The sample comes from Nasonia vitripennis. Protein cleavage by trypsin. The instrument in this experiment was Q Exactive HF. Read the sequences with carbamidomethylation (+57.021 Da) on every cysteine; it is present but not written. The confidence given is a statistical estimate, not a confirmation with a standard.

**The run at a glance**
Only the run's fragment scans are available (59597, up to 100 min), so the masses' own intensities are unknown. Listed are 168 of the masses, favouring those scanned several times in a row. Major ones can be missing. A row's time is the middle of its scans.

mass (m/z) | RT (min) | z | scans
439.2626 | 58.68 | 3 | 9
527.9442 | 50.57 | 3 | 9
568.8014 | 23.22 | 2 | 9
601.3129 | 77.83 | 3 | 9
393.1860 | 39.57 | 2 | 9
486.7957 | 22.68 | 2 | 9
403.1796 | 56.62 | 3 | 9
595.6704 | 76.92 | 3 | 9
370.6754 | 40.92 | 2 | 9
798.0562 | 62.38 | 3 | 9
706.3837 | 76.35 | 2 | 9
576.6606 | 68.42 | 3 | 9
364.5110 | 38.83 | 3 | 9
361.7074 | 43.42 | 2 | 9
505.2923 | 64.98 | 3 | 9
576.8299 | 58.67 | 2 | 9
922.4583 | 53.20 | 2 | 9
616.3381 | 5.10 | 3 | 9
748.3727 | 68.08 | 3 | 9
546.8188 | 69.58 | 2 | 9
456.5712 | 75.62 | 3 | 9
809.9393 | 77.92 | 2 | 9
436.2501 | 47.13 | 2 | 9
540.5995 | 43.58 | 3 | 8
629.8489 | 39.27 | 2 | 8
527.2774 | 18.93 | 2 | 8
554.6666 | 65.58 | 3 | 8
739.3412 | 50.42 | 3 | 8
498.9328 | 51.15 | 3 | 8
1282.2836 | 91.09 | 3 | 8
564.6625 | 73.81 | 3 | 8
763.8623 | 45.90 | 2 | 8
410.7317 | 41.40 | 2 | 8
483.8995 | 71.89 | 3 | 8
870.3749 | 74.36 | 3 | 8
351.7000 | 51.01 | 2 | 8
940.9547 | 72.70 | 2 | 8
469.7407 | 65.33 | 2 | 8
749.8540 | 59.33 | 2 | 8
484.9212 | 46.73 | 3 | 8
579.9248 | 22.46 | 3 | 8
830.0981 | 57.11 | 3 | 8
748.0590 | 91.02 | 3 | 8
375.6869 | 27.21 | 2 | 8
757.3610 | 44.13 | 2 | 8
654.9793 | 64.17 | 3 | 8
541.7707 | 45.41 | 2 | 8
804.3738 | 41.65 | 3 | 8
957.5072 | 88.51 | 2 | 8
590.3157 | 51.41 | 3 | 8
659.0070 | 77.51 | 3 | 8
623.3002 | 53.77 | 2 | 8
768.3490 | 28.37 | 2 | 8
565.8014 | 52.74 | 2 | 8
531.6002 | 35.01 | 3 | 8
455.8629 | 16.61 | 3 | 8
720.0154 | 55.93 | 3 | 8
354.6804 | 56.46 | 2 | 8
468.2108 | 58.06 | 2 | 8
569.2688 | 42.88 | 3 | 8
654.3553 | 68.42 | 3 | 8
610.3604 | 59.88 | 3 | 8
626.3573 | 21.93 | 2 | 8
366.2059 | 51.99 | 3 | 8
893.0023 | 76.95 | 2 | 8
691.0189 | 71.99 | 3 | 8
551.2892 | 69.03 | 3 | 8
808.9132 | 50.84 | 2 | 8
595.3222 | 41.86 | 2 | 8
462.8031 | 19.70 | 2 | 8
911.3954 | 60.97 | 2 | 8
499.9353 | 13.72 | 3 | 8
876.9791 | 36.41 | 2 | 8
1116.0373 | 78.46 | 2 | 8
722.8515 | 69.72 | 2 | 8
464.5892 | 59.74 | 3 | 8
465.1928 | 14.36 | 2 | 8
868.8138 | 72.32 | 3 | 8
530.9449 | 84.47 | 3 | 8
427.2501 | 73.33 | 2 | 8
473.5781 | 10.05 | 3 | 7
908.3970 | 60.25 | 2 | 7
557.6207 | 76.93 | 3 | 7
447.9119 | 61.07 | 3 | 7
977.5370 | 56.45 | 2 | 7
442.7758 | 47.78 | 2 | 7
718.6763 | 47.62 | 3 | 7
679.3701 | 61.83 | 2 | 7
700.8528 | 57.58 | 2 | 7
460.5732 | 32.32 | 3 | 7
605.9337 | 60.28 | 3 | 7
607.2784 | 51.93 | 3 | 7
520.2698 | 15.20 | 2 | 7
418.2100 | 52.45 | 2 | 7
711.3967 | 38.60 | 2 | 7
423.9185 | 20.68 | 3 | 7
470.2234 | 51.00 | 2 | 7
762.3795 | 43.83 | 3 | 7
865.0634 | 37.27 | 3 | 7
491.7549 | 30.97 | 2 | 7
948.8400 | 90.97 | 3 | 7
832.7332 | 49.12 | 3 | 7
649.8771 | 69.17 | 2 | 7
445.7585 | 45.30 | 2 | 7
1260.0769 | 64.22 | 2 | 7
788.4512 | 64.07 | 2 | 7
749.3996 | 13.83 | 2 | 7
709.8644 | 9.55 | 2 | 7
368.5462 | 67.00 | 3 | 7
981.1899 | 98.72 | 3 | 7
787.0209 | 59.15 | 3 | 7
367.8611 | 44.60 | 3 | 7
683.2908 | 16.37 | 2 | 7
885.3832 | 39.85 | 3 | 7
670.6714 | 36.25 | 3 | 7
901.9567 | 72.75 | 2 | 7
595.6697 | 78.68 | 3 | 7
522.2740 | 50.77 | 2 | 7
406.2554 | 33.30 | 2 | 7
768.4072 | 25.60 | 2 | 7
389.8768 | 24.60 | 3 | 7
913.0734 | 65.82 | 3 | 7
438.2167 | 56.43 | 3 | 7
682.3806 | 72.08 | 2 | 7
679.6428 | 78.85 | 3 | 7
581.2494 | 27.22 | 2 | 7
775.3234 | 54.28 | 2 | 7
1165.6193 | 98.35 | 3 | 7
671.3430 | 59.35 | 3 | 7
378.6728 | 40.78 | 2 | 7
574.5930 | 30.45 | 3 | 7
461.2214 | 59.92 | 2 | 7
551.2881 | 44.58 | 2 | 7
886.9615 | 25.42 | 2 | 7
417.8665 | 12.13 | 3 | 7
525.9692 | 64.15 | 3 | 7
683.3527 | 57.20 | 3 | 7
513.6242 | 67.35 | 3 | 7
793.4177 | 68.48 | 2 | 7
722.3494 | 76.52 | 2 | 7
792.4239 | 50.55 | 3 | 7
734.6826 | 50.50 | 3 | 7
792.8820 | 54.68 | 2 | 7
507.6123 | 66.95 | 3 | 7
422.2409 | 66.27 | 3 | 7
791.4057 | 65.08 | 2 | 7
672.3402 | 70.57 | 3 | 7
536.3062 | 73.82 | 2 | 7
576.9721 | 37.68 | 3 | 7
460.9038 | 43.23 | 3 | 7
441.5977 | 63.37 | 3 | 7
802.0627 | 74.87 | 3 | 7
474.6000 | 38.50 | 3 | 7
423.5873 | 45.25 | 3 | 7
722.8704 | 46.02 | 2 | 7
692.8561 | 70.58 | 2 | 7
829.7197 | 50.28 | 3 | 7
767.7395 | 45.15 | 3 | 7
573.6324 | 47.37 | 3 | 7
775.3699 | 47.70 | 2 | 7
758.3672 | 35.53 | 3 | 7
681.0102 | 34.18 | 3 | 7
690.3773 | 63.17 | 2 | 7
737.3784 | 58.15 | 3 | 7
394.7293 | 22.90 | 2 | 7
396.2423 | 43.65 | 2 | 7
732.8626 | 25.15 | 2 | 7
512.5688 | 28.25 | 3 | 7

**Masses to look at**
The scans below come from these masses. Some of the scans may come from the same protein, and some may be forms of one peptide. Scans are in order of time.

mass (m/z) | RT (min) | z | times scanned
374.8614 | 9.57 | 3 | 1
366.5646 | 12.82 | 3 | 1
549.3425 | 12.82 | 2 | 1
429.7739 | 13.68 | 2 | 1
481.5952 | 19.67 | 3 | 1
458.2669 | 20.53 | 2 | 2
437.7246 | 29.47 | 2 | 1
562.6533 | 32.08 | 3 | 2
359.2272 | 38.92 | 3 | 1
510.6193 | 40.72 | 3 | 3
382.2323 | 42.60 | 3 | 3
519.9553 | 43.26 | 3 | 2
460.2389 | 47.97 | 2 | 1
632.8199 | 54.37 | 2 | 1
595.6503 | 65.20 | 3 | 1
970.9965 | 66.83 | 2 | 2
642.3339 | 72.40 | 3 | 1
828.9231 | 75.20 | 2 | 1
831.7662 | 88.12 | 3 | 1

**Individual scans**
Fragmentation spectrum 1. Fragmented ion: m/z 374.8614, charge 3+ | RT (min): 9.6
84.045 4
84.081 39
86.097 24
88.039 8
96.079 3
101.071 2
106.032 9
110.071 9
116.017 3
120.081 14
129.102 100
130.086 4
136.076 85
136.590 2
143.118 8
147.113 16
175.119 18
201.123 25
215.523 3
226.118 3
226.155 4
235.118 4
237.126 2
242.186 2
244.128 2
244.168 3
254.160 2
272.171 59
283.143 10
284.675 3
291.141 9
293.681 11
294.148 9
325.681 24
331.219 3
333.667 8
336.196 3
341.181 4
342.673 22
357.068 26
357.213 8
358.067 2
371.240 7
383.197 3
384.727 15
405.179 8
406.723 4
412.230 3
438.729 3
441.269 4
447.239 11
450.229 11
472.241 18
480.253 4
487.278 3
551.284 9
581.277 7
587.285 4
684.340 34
Explained peaks: 175.12 is y(1) +R, 450.23 is y(4) +STS, 587.29 is y(5) +H, 294.15 is y(5)^2, 684.34 is y(6) +P, 342.67 is y(6)^2, 406.72 is y(7)^2 +K, 480.25 is y(8)^2 +F, 333.67 is y(6)-H2O^2, 283.14 is a(2), 84.08 is immonium K-NH3, 110.07 is immonium H, 120.08 is immonium F, 136.08 is immonium Y
Ranked matches:
  YFKPHSTSR (99%)
Source protein: Uncharacterized protein (A0A7M7QGI4)

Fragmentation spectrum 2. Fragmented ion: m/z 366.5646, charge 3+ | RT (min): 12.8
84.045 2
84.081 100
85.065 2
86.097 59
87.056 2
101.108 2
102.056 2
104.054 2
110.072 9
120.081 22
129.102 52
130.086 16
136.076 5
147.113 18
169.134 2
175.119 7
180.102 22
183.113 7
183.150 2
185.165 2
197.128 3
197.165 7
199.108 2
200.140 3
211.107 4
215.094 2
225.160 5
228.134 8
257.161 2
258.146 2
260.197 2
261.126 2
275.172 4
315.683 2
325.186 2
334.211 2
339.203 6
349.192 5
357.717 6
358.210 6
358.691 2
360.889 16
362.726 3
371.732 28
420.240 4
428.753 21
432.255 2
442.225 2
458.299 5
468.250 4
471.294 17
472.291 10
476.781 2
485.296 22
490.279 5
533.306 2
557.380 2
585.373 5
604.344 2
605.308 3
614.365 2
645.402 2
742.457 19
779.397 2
Explained peaks: 147.11 is y(1) +K, 645.40 is y(5), 742.46 is y(6) +P, 371.73 is y(6)^2, 428.75 is y(7)^2 +N, 485.30 is y(8)^2 +L, 129.10 is y(1)-H2O, 130.09 is y(1)-NH3, 358.21 is y(3)-H2O, 180.10 is y(3)-NH3^2, 362.73 is y(6)-H2O^2, 420.24 is y(7)-NH3^2, 476.78 is y(8)-NH3^2, 225.16 is b(2)-NH3, 339.20 is b(3)-NH3, 275.17 is b(5)-NH3^2, 101.11 is a(1), 360.89 is p-NH3^3, 200.14 is int LN-CO, 228.13 is int LN, 325.19 is int LNP, 84.05 is immonium Q-NH3, 84.08 is immonium K-NH3, 86.10 is immonium L/I, 87.06 is immonium N
Ranked matches:
  KLNPLRQTK (95%)
Source protein: Large ribosomal subunit protein uL4 C-terminal domain-containing protein (100114585, A0A7M7G9F4)

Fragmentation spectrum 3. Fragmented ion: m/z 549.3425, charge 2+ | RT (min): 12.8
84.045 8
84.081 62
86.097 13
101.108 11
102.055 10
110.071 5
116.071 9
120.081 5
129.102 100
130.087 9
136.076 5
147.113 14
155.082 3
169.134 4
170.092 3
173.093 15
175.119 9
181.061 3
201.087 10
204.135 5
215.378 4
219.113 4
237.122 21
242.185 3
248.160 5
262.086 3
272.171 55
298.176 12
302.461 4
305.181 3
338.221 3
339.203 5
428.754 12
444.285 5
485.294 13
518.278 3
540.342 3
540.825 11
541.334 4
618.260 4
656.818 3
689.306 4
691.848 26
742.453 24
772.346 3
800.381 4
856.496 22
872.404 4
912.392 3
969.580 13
Same neutral mass as scan 2, in a different charge state and at about the same time. Shared peaks include that scan's y(1), y(6), y(7)^2 and y(8)^2.
Explained peaks: 147.11 is y(1) +K, 248.16 is y(2) +T, 742.45 is y(6), 856.50 is y(7) +N, 428.75 is y(7)^2, 969.58 is y(8) +L, 485.29 is y(8)^2, 242.19 is b(2) +KL, 129.10 is y(1)-H2O, 130.09 is y(1)-NH3, 338.22 is b(3)-H2O, 339.20 is b(3)-NH3, 101.11 is a(1), 540.83 is p-NH3^2, 84.05 is immonium Q-NH3, 84.08 is immonium K-NH3, 86.10 is immonium L/I
Ranked matches:
  KLNPLRQTK (99%)
Source protein: Large ribosomal subunit protein uL4 C-terminal domain-containing protein (100114585, A0A7M7G9F4)

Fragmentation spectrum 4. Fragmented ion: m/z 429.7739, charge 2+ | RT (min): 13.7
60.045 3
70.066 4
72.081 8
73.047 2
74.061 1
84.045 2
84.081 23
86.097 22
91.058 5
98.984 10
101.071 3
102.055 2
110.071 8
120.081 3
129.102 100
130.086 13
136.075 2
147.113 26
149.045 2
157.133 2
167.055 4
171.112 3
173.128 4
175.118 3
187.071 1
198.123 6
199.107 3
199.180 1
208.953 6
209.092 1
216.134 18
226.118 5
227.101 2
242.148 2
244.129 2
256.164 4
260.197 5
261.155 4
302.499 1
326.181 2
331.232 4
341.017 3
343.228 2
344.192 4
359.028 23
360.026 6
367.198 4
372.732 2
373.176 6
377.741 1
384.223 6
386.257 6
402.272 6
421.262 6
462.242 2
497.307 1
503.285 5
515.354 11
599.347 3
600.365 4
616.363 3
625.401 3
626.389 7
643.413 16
Explained peaks: 147.11 is y(1) +K, 260.20 is y(2) +I, 331.23 is y(3) +A, 402.27 is y(4) +A, 515.35 is y(5) +L, 643.41 is y(6) +Q, 386.26 is y(7)^2 +K, 216.13 is b(2) +SK, 344.19 is b(3) +Q, 599.35 is b(6) +LAA, 129.10 is y(1)-H2O, 130.09 is y(1)-NH3, 626.39 is y(6)-NH3, 377.74 is y(7)-NH3^2, 198.12 is b(2)-H2O, 199.11 is b(2)-NH3, 326.18 is b(3)-H2O, 60.05 is a(1), 421.26 is p-NH3^2, 256.16 is int LAA, 384.22 is int QLAA, 84.05 is immonium Q-NH3, 84.08 is immonium K-NH3, 86.10 is immonium L/I, 101.07 is immonium Q
Ranked matches:
  SKQLAAIK (99%)
Source protein: Large ribosomal subunit protein uL4 C-terminal domain-containing protein (100114585, A0A7M7G9F4)

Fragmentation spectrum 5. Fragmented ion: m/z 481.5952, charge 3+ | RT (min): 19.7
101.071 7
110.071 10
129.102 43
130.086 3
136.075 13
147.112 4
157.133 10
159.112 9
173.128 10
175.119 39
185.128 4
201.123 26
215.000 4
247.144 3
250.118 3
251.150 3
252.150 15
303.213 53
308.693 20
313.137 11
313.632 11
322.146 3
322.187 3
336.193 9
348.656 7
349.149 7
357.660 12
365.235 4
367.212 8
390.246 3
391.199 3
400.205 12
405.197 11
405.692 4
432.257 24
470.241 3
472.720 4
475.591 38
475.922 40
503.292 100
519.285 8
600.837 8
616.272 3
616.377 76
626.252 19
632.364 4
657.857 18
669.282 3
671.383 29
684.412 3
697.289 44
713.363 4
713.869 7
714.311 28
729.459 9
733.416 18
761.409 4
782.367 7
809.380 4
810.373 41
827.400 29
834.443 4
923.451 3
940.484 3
Explained peaks: 175.12 is y(1) +R, 303.21 is y(2) +K, 432.26 is y(3) +E, 503.29 is y(4) +A, 252.15 is y(4)^2, 616.38 is y(5) +L, 308.69 is y(5)^2, 729.46 is y(6) +L, 365.24 is y(6)^2, 600.84 is y(10)^2, 657.86 is y(11)^2 +N, 322.15 is b(5)^2, 714.31 is b(6) +A, 357.66 is b(6)^2, 827.40 is b(7) +L, 940.48 is b(8) +L, 626.25 is b(5)-NH3, 313.14 is b(5)-H2O^2, 313.63 is b(5)-NH3^2, 697.29 is b(6)-NH3, 348.66 is b(6)-H2O^2, 349.15 is b(6)-NH3^2, 809.38 is b(7)-H2O, 810.37 is b(7)-NH3, 405.20 is b(7)-H2O^2, 405.69 is b(7)-NH3^2, 923.45 is b(8)-NH3, 101.07 is a(1), 475.59 is p-H2O^3, 475.92 is p-NH3^3, 157.13 is int AL-CO, 185.13 is int AL
Ranked matches:
  QNERDALLAEKR (99%)
Source protein: Large ribosomal subunit protein uL4 C-terminal domain-containing protein (100114585, A0A7M7G9F4)

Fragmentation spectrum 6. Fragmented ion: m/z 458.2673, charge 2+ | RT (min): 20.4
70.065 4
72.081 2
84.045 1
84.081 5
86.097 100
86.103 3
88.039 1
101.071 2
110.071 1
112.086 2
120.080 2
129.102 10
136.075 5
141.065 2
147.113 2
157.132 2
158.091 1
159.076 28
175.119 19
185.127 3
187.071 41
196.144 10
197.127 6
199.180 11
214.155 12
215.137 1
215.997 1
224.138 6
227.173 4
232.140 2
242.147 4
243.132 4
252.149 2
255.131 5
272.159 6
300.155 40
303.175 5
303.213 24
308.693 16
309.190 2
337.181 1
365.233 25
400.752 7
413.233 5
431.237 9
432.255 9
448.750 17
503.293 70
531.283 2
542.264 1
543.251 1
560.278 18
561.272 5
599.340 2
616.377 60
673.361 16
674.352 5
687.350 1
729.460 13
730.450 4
Compared with scan 5, this peptide measures about 527.24 Da lighter. Shared peaks include scan 5's y(2), y(3), y(4), y(4)^2, y(5), y(5)^2, y(6) and y(6)^2. Moved by the same mass: scan 5's b(6) to 187.07 (b(2) here), b(7) to 300.16 (b(3) here).
Explained peaks: 175.12 is y(1) +R, 303.21 is y(2) +K, 432.26 is y(3) +E, 503.29 is y(4) +A, 252.15 is y(4)^2, 616.38 is y(5) +L, 308.69 is y(5)^2, 729.46 is y(6) +L, 365.23 is y(6)^2, 400.75 is y(7)^2 +A, 187.07 is b(2) +DA, 300.16 is b(3) +L, 158.09 is y(1)-NH3, 88.04 is a(1), 159.08 is a(2), 272.16 is a(3), 157.13 is int AL-CO, 185.13 is int AL, 199.18 is int LL-CO, 227.17 is int LL, 84.05 is immonium E-H2O, 84.08 is immonium K-NH3, 86.10 is immonium L/I, 112.09 is immonium R-NH3
Ranked matches:
  DALLAEKR (99%)
Source protein: Large ribosomal subunit protein uL4 C-terminal domain-containing protein (100114585, A0A7M7G9F4)
Another precursor seems to contribute: QIIEQAGR (2+, m/z 457.76): 232.14 is y(2), 242.15 is b(2), 303.18 is y(3), 431.24 is y(4), 560.28 is y(5), 673.36 is y(6)

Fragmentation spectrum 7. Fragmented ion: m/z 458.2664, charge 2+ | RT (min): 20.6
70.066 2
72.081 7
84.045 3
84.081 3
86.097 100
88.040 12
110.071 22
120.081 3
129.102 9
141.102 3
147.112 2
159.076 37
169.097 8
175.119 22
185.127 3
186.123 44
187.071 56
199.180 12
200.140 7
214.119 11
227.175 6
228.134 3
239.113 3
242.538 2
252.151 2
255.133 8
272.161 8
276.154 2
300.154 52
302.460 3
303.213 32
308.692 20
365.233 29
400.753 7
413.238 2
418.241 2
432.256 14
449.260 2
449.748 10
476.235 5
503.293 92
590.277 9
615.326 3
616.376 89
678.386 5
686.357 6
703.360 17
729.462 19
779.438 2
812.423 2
The same precursor as scan 6 and at about the same time. Recurring here: that scan's y(3), y(4), y(4)^2, y(5), y(5)^2, y(6), y(6)^2 and y(7)^2.
Explained peaks: 175.12 is y(1) +R, 303.21 is y(2) +K, 432.26 is y(3) +E, 503.29 is y(4) +A, 252.15 is y(4)^2, 616.38 is y(5) +L, 308.69 is y(5)^2, 729.46 is y(6) +L, 365.23 is y(6)^2, 400.75 is y(7)^2 +A, 187.07 is b(2) +DA, 300.15 is b(3) +L, 413.24 is b(4) +L, 88.04 is a(1), 159.08 is a(2), 272.16 is a(3), 449.26 is p-H2O^2, 449.75 is p-NH3^2, 185.13 is int AL, 199.18 is int LL-CO, 227.18 is int LL, 84.05 is immonium E-H2O, 84.08 is immonium K-NH3, 86.10 is immonium L/I
Ranked matches:
  DALLAEKR (99%)
Source protein: Large ribosomal subunit protein uL4 C-terminal domain-containing protein (100114585, A0A7M7G9F4)

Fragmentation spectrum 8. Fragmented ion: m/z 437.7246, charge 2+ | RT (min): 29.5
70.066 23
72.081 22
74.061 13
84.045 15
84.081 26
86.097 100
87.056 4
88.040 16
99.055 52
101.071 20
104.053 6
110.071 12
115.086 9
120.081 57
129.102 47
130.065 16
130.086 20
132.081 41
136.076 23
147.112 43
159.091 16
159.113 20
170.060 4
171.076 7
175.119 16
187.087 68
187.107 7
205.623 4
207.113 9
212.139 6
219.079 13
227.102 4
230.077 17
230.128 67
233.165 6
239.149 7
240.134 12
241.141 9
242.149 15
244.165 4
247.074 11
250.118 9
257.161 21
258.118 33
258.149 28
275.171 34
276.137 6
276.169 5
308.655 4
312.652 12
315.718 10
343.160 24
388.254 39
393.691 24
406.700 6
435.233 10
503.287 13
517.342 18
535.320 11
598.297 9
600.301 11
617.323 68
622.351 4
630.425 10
Explained peaks: 147.11 is y(1) +K, 275.17 is y(2) +Q, 388.25 is y(3) +I, 617.32 is y(5) +ND, 129.10 is y(1)-H2O, 130.09 is y(1)-NH3, 257.16 is y(2)-H2O, 600.30 is y(5)-NH3, 393.69 is y(6)-NH3^2, 230.13 is a(2), 343.16 is int NDI, 84.05 is immonium Q-NH3, 84.08 is immonium K-NH3, 86.10 is immonium L/I, 87.06 is immonium N, 88.04 is immonium D, 101.07 is immonium Q, 159.09 is immonium W
Ranked matches:
  AWNDIQK (99%)
Source protein: Large ribosomal subunit protein uL4 C-terminal domain-containing protein (100114585, A0A7M7G9F4)

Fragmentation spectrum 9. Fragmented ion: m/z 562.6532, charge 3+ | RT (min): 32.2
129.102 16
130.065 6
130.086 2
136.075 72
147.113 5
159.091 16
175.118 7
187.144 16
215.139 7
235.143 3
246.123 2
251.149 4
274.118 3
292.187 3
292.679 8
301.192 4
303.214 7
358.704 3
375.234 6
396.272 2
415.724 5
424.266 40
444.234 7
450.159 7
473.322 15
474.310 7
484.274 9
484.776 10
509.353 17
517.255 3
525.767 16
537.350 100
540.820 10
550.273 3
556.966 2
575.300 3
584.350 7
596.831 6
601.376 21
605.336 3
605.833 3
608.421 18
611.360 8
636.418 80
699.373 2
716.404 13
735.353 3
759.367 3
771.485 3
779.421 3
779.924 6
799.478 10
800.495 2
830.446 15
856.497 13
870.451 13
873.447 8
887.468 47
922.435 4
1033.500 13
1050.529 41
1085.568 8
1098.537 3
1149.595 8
Explained peaks: 147.11 is y(1) +K, 303.21 is y(2) +R, 473.32 is y(4) +GI, 601.38 is y(5) +Q, 301.19 is y(5)^2, 716.40 is y(6) +D, 358.70 is y(6)^2, 830.45 is y(7) +N, 415.72 is y(7)^2, 887.47 is y(8) +G, 444.23 is y(8)^2, 1050.53 is y(9) +Y, 525.77 is y(9)^2, 1149.60 is y(10) +V, 575.30 is y(10)^2, 424.27 is b(4), 537.35 is b(5) +I, 636.42 is b(6) +V, 799.48 is b(7) +Y, 856.50 is b(8) +G, 1085.57 is b(10) +ND, 129.10 is y(1)-H2O, 130.09 is y(1)-NH3, 584.35 is y(5)-NH3, 292.68 is y(5)-NH3^2, 699.37 is y(6)-NH3, 1033.50 is y(9)-NH3, 517.26 is y(9)-NH3^2, 396.27 is a(4), 509.35 is a(5), 608.42 is a(6), 771.49 is a(7), 450.16 is int YGND, 136.08 is immonium Y
Ranked matches:
  RGPLIVYGNDQGIRK (99%)
Source protein: Large ribosomal subunit protein uL4 C-terminal domain-containing protein (100114585, A0A7M7G9F4)

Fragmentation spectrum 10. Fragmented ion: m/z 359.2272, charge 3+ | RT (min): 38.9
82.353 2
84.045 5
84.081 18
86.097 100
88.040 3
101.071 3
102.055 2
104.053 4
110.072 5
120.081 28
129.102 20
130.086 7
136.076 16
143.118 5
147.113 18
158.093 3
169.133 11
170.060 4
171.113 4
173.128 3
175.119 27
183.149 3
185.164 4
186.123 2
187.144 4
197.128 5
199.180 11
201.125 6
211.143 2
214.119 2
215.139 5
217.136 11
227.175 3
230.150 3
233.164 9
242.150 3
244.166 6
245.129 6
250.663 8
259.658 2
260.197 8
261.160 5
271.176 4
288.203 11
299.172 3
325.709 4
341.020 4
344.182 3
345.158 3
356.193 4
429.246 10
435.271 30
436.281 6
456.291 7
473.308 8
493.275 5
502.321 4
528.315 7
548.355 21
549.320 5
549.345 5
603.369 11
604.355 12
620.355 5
Explained peaks: 175.12 is y(1) +R, 288.20 is y(2) +L, 435.27 is y(3) +F, 548.36 is y(4) +I, 230.15 is b(2) +TK, 429.25 is b(4) +QA, 528.32 is b(5) +V, 158.09 is y(1)-NH3, 271.18 is y(2)-NH3, 143.12 is int AV-CO, 171.11 is int AV, 233.16 is int IF-CO, 261.16 is int IF, 299.17 is int QAV, 84.05 is immonium Q-NH3, 84.08 is immonium K-NH3, 86.10 is immonium L/I, 101.07 is immonium Q, 120.08 is immonium F
Ranked matches:
  TKQAVIFLR (98%)
Source protein: Large ribosomal subunit protein uL4 C-terminal domain-containing protein (100114585, A0A7M7G9F4)

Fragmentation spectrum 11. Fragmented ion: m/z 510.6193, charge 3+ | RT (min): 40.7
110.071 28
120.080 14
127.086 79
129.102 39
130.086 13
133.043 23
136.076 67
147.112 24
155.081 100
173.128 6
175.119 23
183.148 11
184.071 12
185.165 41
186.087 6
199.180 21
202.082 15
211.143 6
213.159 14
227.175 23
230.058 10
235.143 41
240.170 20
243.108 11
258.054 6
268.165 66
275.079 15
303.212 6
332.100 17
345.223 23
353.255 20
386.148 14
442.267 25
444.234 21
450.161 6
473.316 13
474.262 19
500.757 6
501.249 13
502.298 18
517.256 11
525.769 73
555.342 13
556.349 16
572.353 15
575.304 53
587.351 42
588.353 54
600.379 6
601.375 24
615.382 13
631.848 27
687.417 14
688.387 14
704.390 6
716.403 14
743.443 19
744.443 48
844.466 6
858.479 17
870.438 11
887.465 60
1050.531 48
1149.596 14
Relative to scan 9, this peptide measures about 156.10 Da lighter. Shared peaks include scan 9's y(5), y(6), y(8), y(8)^2, y(9), y(9)^2, y(10) and y(10)^2. Shifted by that mass: that scan's b(4) to 268.17 (b(3) here).
Explained peaks: 147.11 is y(1) +K, 303.21 is y(2) +R, 473.32 is y(4) +GI, 601.38 is y(5) +Q, 716.40 is y(6) +D, 887.47 is y(8) +GN, 444.23 is y(8)^2, 1050.53 is y(9) +Y, 525.77 is y(9)^2, 1149.60 is y(10) +V, 575.30 is y(10)^2, 631.85 is y(11)^2 +I, 688.39 is y(12)^2 +L, 155.08 is b(2) +GP, 268.17 is b(3) +L, 129.10 is y(1)-H2O, 130.09 is y(1)-NH3, 870.44 is y(8)-NH3, 517.26 is y(9)-NH3^2, 127.09 is a(2), 240.17 is a(3), 183.15 is int PL-CO, 185.17 is int IV-CO, 186.09 is int QG, 199.18 is int LI-CO, 211.14 is int PL, 213.16 is int IV, 227.18 is int LI, 450.16 is int YGND, 136.08 is immonium Y
Ranked matches:
  GPLIVYGNDQGIRK (99%)
Source protein: Large ribosomal subunit protein uL4 C-terminal domain-containing protein (100114585, A0A7M7G9F4)

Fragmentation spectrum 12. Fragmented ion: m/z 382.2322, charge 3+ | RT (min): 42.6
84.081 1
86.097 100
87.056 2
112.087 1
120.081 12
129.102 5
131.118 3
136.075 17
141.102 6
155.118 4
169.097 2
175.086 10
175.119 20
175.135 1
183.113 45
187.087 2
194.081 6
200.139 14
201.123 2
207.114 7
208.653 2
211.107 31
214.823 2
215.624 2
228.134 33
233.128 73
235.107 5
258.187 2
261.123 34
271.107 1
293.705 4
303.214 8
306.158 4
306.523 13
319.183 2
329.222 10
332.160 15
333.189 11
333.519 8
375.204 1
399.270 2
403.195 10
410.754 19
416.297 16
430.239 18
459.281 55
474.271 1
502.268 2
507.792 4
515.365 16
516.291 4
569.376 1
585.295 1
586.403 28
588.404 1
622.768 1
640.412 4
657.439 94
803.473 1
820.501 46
Explained peaks: 175.12 is y(1) +R, 303.21 is y(2) +K, 416.30 is y(3) +L, 208.65 is y(3)^2, 515.37 is y(4) +V, 258.19 is y(4)^2, 586.40 is y(5) +A, 293.71 is y(5)^2, 657.44 is y(6) +A, 329.22 is y(6)^2, 820.50 is y(7) +Y, 410.75 is y(7)^2, 459.28 is y(8)^2 +P, 306.52 is y(8)^3, 228.13 is b(2) +LN, 399.27 is y(3)-NH3, 569.38 is y(5)-NH3, 640.41 is y(6)-NH3, 803.47 is y(7)-NH3, 507.79 is y(9)-NH3^2, 211.11 is b(2)-NH3, 200.14 is a(2), 207.11 is int YA-CO, 233.13 is int PY-CO, 235.11 is int YA, 261.12 is int PY, 332.16 is int PYA, 403.20 is int PYAA, 502.27 is int PYAAV, 84.08 is immonium K-NH3, 86.10 is immonium L/I, 87.06 is immonium N, 112.09 is immonium R-NH3, 136.08 is immonium Y
Ranked matches:
  LNPYAAVLKR (99%)
Source protein: Large ribosomal subunit protein uL4 C-terminal domain-containing protein (100114585, A0A7M7G9F4)

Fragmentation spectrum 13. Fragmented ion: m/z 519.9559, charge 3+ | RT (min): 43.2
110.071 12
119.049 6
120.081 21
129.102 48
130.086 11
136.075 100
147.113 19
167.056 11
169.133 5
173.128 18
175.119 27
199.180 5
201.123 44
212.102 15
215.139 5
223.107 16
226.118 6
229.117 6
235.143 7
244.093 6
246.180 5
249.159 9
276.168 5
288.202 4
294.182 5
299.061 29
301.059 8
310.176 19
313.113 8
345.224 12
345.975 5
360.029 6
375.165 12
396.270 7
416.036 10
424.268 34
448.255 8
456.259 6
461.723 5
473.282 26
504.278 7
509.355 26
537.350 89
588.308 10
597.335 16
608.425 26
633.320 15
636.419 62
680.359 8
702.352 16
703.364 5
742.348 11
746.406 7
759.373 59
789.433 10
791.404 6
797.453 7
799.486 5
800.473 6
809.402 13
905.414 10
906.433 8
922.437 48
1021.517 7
Compared with scan 9, this peptide measures about 128.09 Da lighter. Recurring here: scan 9's b(4), b(5), b(6) and b(7). Shifted by that mass: scan 9's y(2) to 175.12 (y(1) here), y(4) to 345.22 (y(3) here), y(5) to 473.28 (y(4) here), y(6) to 588.31 (y(5) here), y(7) to 702.35 (y(6) here).
Explained peaks: 175.12 is y(1) +R, 288.20 is y(2) +I, 345.22 is y(3) +G, 473.28 is y(4) +Q, 588.31 is y(5) +D, 702.35 is y(6) +N, 759.37 is y(7) +G, 922.44 is y(8) +Y, 461.72 is y(8)^2, 424.27 is b(4), 537.35 is b(5) +I, 636.42 is b(6) +V, 799.49 is b(7) +Y, 456.26 is y(4)-NH3, 742.35 is y(7)-NH3, 905.41 is y(8)-NH3, 396.27 is a(4), 509.36 is a(5), 608.43 is a(6), 244.09 is int DQ, 136.08 is immonium Y
Ranked matches:
  RGPLIVYGNDQGIR (99%)
Source protein: Large ribosomal subunit protein uL4 C-terminal domain-containing protein (100114585, A0A7M7G9F4)

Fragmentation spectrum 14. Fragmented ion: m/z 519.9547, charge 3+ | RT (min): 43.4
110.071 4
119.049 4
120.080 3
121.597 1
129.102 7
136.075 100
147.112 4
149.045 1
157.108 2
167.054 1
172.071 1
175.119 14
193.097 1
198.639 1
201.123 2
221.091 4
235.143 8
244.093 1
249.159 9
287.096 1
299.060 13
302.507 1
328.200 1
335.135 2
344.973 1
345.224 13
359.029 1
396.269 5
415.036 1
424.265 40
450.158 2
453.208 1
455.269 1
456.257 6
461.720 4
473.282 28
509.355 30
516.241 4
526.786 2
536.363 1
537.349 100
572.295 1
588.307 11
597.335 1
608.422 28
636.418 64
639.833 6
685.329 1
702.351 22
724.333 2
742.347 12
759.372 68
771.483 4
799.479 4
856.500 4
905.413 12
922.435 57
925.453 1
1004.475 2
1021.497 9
Same precursor as scan 13 and at about the same time. Shared peaks include that scan's y(1), y(3), y(4), y(5), y(6), y(7), y(8) and y(8)^2.
Explained peaks: 175.12 is y(1) +R, 345.22 is y(3) +GI, 473.28 is y(4) +Q, 588.31 is y(5) +D, 702.35 is y(6) +N, 759.37 is y(7) +G, 922.44 is y(8) +Y, 461.72 is y(8)^2, 1021.50 is y(9) +V, 424.27 is b(4), 537.35 is b(5) +I, 636.42 is b(6) +V, 799.48 is b(7) +Y, 856.50 is b(8) +G, 157.11 is y(1)-H2O, 328.20 is y(3)-NH3, 455.27 is y(4)-H2O, 456.26 is y(4)-NH3, 685.33 is y(6)-NH3, 742.35 is y(7)-NH3, 905.41 is y(8)-NH3, 453.21 is y(8)-NH3^2, 1004.48 is y(9)-NH3, 396.27 is a(4), 509.36 is a(5), 608.42 is a(6), 771.48 is a(7), 172.07 is int GN, 193.10 is int YG-CO, 221.09 is int YG, 244.09 is int DQ, 287.10 is int GND, 335.14 is int YGN, 450.16 is int YGND, 136.08 is immonium Y
Ranked matches:
  RGPLIVYGNDQGIR (99%)
Source protein: Large ribosomal subunit protein uL4 C-terminal domain-containing protein (100114585, A0A7M7G9F4)

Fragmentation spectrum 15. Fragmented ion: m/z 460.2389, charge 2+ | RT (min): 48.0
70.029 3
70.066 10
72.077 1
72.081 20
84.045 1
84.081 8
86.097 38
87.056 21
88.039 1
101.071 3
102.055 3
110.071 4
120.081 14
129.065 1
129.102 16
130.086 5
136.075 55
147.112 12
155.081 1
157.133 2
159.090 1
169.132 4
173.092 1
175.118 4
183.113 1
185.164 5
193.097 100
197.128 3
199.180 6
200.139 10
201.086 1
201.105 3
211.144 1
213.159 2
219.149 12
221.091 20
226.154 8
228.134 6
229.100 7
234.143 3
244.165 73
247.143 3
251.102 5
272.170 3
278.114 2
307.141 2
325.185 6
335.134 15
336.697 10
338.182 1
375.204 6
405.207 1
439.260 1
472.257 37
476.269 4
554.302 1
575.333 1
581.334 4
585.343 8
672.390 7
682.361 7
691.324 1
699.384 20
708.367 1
Explained peaks: 147.11 is y(1) +K, 244.17 is y(2) +P, 375.20 is y(3) +M, 472.26 is y(4) +P, 585.34 is y(5) +L, 699.38 is y(6) +N, 221.09 is b(2) +GY, 335.13 is b(3) +N, 129.10 is y(1)-H2O, 130.09 is y(1)-NH3, 226.15 is y(2)-H2O, 682.36 is y(6)-NH3, 193.10 is a(2), 307.14 is a(3), 200.14 is int NL-CO, 201.11 is int PM-CO, 211.14 is int LP, 228.13 is int NL, 229.10 is int PM, 278.11 is int YN, 325.19 is int NLP, 70.07 is immonium P, 84.08 is immonium K-NH3, 86.10 is immonium L/I, 87.06 is immonium N, 136.08 is immonium Y
Ranked matches:
  GYNLPMPK (99%)
Source protein: Large ribosomal subunit protein uL4 C-terminal domain-containing protein (100114585, A0A7M7G9F4)

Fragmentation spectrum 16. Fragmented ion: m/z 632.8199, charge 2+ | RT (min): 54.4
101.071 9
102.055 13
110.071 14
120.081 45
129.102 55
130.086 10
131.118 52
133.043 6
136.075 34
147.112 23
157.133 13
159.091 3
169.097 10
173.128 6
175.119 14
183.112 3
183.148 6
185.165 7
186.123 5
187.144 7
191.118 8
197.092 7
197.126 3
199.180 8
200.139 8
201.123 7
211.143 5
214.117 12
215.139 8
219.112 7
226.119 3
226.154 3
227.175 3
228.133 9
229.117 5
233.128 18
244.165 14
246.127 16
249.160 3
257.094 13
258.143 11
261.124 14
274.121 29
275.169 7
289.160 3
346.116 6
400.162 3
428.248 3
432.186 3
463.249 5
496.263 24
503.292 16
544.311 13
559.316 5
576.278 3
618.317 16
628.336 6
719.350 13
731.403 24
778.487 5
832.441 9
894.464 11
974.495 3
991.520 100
Explained peaks: 175.12 is y(1) +R, 289.16 is y(2) +N, 503.29 is y(4) +TI, 618.32 is y(5) +D, 731.40 is y(6) +L, 894.46 is y(7) +Y, 991.52 is y(8) +P, 496.26 is y(8)^2, 576.28 is y(9)^2 +C, 274.12 is b(2) +LC, 974.50 is y(8)-NH3, 246.13 is a(2), 133.04 is immonium C(cam), 136.08 is immonium Y
Ranked matches:
  LCPYLDTINR (99%)
Source protein: Ubiquitin carboxyl-terminal hydrolase 39 (A0A7M7LJB6)

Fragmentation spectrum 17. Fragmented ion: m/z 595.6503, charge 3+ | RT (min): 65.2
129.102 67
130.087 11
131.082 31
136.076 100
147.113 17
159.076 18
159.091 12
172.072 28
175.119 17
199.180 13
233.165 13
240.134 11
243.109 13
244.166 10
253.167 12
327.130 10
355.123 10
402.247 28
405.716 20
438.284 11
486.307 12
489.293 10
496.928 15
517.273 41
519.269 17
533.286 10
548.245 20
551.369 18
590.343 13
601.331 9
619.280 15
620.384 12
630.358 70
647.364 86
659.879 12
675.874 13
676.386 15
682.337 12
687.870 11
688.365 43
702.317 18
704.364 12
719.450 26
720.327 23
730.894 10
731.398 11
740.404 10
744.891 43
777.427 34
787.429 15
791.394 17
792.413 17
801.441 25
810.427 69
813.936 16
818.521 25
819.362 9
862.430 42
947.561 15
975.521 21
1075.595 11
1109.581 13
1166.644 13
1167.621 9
Explained peaks: 147.11 is y(1) +K, 489.29 is y(3) +WR, 590.34 is y(4) +T, 647.36 is y(5) +G, 810.43 is y(6) +Y, 405.72 is y(6)^2, 1109.58 is y(9) +DAL, 675.87 is y(11)^2 +KL, 740.40 is y(12)^2 +E, 813.94 is y(13)^2 +F, 159.08 is b(2) +SA, 791.39 is b(7), 862.43 is b(8) +A, 975.52 is b(9) +L, 129.10 is y(1)-H2O, 130.09 is y(1)-NH3, 792.41 is y(6)-H2O, 731.40 is y(12)-H2O^2, 131.08 is a(2), 136.08 is immonium Y, 159.09 is immonium W
Ranked matches:
  SAFEKLDALYGTWRK (99%)
Source protein: Large ribosomal subunit protein uL4 C-terminal domain-containing protein (100114585, A0A7M7G9F4)

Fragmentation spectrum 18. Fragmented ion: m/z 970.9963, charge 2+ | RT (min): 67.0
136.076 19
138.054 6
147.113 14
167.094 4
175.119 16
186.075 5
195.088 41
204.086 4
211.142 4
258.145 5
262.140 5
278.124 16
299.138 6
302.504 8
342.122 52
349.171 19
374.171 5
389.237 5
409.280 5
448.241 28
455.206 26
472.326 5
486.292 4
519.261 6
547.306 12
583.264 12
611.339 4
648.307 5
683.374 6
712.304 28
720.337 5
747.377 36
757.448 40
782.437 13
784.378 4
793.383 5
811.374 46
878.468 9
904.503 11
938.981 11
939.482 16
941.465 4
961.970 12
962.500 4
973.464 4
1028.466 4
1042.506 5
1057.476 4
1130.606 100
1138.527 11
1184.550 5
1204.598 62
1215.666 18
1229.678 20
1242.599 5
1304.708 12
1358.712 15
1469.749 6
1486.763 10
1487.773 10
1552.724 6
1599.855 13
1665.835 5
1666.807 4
Explained peaks: 147.11 is y(1) +K, 262.14 is y(2) +D, 349.17 is y(3) +S, 448.24 is y(4) +V, 547.31 is y(5) +V, 757.45 is y(7) +PL, 904.50 is y(8) +F, 1130.61 is y(10) +PE, 1229.68 is y(11) +V, 1358.71 is y(12) +E, 1486.76 is y(13) +Q, 1599.86 is y(14) +I, 195.09 is b(2) +GH, 342.12 is b(3) +M[Oxidation], 455.21 is b(4) +I, 583.26 is b(5) +Q, 712.30 is b(6) +E, 811.37 is b(7) +V, 1184.55 is b(10) +PEF, 747.38 is b(13)^2 +PLV, 1469.75 is y(13)-NH3, 278.12 is b(3)-CH4SO, 648.31 is b(6)-CH4SO, 167.09 is a(2), 961.97 is p-H2O^2, 211.14 is int PL, 374.17 is int PEF, 409.28 is int PLVV, 611.34 is int PLVVSD, 683.37 is int PEFPLV, 1487.77 is y(13)+i
Ranked matches:
  GHM[Oxidation]IQEVPEFPLVVSDK (99%)
Source protein: Large ribosomal subunit protein uL4 C-terminal domain-containing protein (100114585, A0A7M7G9F4)

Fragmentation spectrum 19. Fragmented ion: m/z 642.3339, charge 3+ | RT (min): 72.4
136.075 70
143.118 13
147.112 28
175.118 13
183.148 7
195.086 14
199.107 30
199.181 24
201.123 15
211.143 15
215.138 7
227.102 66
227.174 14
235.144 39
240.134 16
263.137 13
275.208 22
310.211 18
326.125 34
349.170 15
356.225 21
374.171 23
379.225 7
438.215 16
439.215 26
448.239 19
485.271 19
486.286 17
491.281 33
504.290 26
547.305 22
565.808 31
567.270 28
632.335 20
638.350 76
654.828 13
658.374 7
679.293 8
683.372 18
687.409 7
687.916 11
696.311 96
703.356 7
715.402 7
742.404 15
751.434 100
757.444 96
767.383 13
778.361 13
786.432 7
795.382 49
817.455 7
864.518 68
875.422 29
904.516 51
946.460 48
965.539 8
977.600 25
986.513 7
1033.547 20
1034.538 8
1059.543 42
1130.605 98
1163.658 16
Against scan 18, the neutral mass is about 16.00 Da lighter. Recurring here: that scan's b(2), y(1), y(3), y(4), y(5), y(7), y(8) and y(10). Moved by the same mass: scan 18's b(3) to 326.13, b(4) to 439.22, b(5) to 567.27, b(6) to 696.31, b(7) to 795.38.
Explained peaks: 147.11 is y(1) +K, 349.17 is y(3) +SD, 448.24 is y(4) +V, 547.31 is y(5) +V, 757.44 is y(7) +PL, 379.23 is y(7)^2, 904.52 is y(8) +F, 1033.55 is y(9) +E, 1130.61 is y(10) +P, 565.81 is y(10)^2, 195.09 is b(2) +GH, 326.13 is b(3) +M, 439.22 is b(4) +I, 567.27 is b(5) +Q, 696.31 is b(6) +E, 795.38 is b(7) +V, 679.29 is b(6)-NH3, 778.36 is b(7)-NH3, 767.38 is a(7), 310.21 is int PLV, 374.17 is int PEF, 683.37 is int PEFPLV
Ranked matches:
  GHMIQEVPEFPLVVSDK (99%)
Source protein: Large ribosomal subunit protein uL4 C-terminal domain-containing protein (100114585, A0A7M7G9F4)

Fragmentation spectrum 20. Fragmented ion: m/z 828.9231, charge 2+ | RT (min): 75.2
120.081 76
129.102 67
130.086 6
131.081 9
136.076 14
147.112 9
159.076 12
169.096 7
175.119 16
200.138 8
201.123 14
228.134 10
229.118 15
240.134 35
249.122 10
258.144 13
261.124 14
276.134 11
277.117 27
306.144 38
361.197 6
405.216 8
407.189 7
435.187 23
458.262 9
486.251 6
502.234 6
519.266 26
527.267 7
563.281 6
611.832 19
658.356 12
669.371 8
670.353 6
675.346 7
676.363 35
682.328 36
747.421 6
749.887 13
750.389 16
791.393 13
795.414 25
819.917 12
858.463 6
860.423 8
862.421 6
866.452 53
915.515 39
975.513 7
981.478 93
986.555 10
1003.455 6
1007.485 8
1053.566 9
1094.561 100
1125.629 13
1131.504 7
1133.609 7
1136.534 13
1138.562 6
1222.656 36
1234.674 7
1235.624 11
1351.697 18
Compared with scan 17, the neutral mass is about 128.10 Da lighter. Recurring here: that scan's b(2), b(7), b(8) and b(9). Shifted by that mass, divided by the ion's charge: scan 17's y(3) to 361.20 (y(2) here), y(5) to 519.27 (y(4) here), y(6) to 682.33 (y(5) here), y(9) to 981.48 (y(8) here), y(11)^2 to 611.83 (y(10)^2 here).
Explained peaks: 175.12 is y(1) +R, 361.20 is y(2) +W, 519.27 is y(4) +GT, 682.33 is y(5) +Y, 795.41 is y(6) +L, 866.45 is y(7) +A, 981.48 is y(8) +D, 1094.56 is y(9) +L, 1222.66 is y(10) +K, 611.83 is y(10)^2, 1351.70 is y(11) +E, 749.89 is y(12)^2 +F, 159.08 is b(2) +SA, 306.14 is b(3) +F, 435.19 is b(4) +E, 563.28 is b(5) +K, 676.36 is b(6) +L, 791.39 is b(7) +D, 862.42 is b(8) +A, 975.51 is b(9) +L, 502.23 is y(4)-NH3, 658.36 is b(6)-H2O, 131.08 is a(2), 407.19 is a(4), 819.92 is p-H2O^2, 201.12 is int LD-CO, 229.12 is int LD, 240.13 is int EK-H2O, 249.12 is int FE-CO, 258.14 is int EK, 277.12 is int FE, 405.22 is int FEK, 486.25 is int EKLD, 120.08 is immonium F, 136.08 is immonium Y, 750.39 is y(12)^2+i
Ranked matches:
  SAFEKLDALYGTWR (99%)
Source protein: Large ribosomal subunit protein uL4 C-terminal domain-containing protein (100114585, A0A7M7G9F4)

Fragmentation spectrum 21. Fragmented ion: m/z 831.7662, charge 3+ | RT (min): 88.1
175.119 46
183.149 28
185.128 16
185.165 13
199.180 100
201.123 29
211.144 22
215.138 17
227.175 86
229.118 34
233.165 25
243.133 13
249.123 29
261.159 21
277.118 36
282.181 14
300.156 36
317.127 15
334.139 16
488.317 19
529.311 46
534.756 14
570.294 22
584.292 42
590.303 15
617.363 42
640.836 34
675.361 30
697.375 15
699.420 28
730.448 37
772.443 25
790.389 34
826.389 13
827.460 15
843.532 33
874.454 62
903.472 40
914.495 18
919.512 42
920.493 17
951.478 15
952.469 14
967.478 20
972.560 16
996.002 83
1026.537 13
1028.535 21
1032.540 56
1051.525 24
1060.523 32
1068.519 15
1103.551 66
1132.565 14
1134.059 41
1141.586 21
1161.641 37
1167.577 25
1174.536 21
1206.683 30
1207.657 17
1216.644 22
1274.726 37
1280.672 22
Explained peaks: 175.12 is y(1) +R, 772.44 is y(6), 919.51 is y(7) +F, 1161.64 is y(9) +EL, 1274.73 is y(10) +L, 874.45 is y(15)^2, 996.00 is y(17)^2 +GW, 1060.52 is y(18)^2 +E, 1134.06 is y(19)^2 +F, 227.18 is b(2) +IL, 1051.53 is y(18)-H2O^2, 199.18 is a(2), 334.14 is int FEG
Ranked matches:
  ILFEGWSGDDVLELFNNIQKR (99%)
Source protein: Chitinase domain-containing protein 1 (100123001, A0A7M7G750)

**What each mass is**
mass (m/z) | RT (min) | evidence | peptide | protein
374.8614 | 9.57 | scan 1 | YFKPHSTSR | Uncharacterized protein (A0A7M7QGI4)
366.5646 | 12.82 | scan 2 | KLNPLRQTK | Large ribosomal subunit protein uL4 C-terminal domain-containing protein (A0A7M7G9F4)
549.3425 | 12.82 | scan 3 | KLNPLRQTK | Large ribosomal subunit protein uL4 C-terminal domain-containing protein (A0A7M7G9F4)
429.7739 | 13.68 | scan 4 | SKQLAAIK | Large ribosomal subunit protein uL4 C-terminal domain-containing protein (A0A7M7G9F4)
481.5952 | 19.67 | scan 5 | QNERDALLAEKR | Large ribosomal subunit protein uL4 C-terminal domain-containing protein (A0A7M7G9F4)
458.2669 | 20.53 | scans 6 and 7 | DALLAEKR | Large ribosomal subunit protein uL4 C-terminal domain-containing protein (A0A7M7G9F4)
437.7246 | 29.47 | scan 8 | AWNDIQK | Large ribosomal subunit protein uL4 C-terminal domain-containing protein (A0A7M7G9F4)
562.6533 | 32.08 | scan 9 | RGPLIVYGNDQGIRK | Large ribosomal subunit protein uL4 C-terminal domain-containing protein (A0A7M7G9F4)
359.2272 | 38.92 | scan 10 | TKQAVIFLR | Large ribosomal subunit protein uL4 C-terminal domain-containing protein (A0A7M7G9F4)
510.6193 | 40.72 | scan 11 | GPLIVYGNDQGIRK | Large ribosomal subunit protein uL4 C-terminal domain-containing protein (A0A7M7G9F4)
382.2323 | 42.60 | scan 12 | LNPYAAVLKR | Large ribosomal subunit protein uL4 C-terminal domain-containing protein (A0A7M7G9F4)
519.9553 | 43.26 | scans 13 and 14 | RGPLIVYGNDQGIR | Large ribosomal subunit protein uL4 C-terminal domain-containing protein (A0A7M7G9F4)
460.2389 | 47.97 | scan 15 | GYNLPMPK | Large ribosomal subunit protein uL4 C-terminal domain-containing protein (A0A7M7G9F4)
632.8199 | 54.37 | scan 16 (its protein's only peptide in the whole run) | LCPYLDTINR | Ubiquitin carboxyl-terminal hydrolase 39 (A0A7M7LJB6) (rests on one peptide)
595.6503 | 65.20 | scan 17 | SAFEKLDALYGTWRK | Large ribosomal subunit protein uL4 C-terminal domain-containing protein (A0A7M7G9F4)
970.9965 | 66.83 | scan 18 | GHM[Oxidation]IQEVPEFPLVVSDK | Large ribosomal subunit protein uL4 C-terminal domain-containing protein (A0A7M7G9F4)
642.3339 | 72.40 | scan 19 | GHMIQEVPEFPLVVSDK | Large ribosomal subunit protein uL4 C-terminal domain-containing protein (A0A7M7G9F4)
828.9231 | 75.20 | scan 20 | SAFEKLDALYGTWR | Large ribosomal subunit protein uL4 C-terminal domain-containing protein (A0A7M7G9F4)
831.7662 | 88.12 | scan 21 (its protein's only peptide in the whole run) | ILFEGWSGDDVLELFNNIQKR | Chitinase domain-containing protein 1 (A0A7M7G750) (rests on one peptide)

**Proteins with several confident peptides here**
- Scans 2, 3, 4, 5, 6, 7, 8, 9, 10, 11, 12, 13, 14, 15, 17, 18, 19 and 20: 14 peptides of Large ribosomal subunit protein uL4 C-terminal domain-containing protein (100114585, A0A7M7G9F4). These scans cover residues 143-159, 166-174, 178-184, 207-221, 257-271, 278-285, 317-325, 330-339, 349-360 and 381-388 of its 431 residues.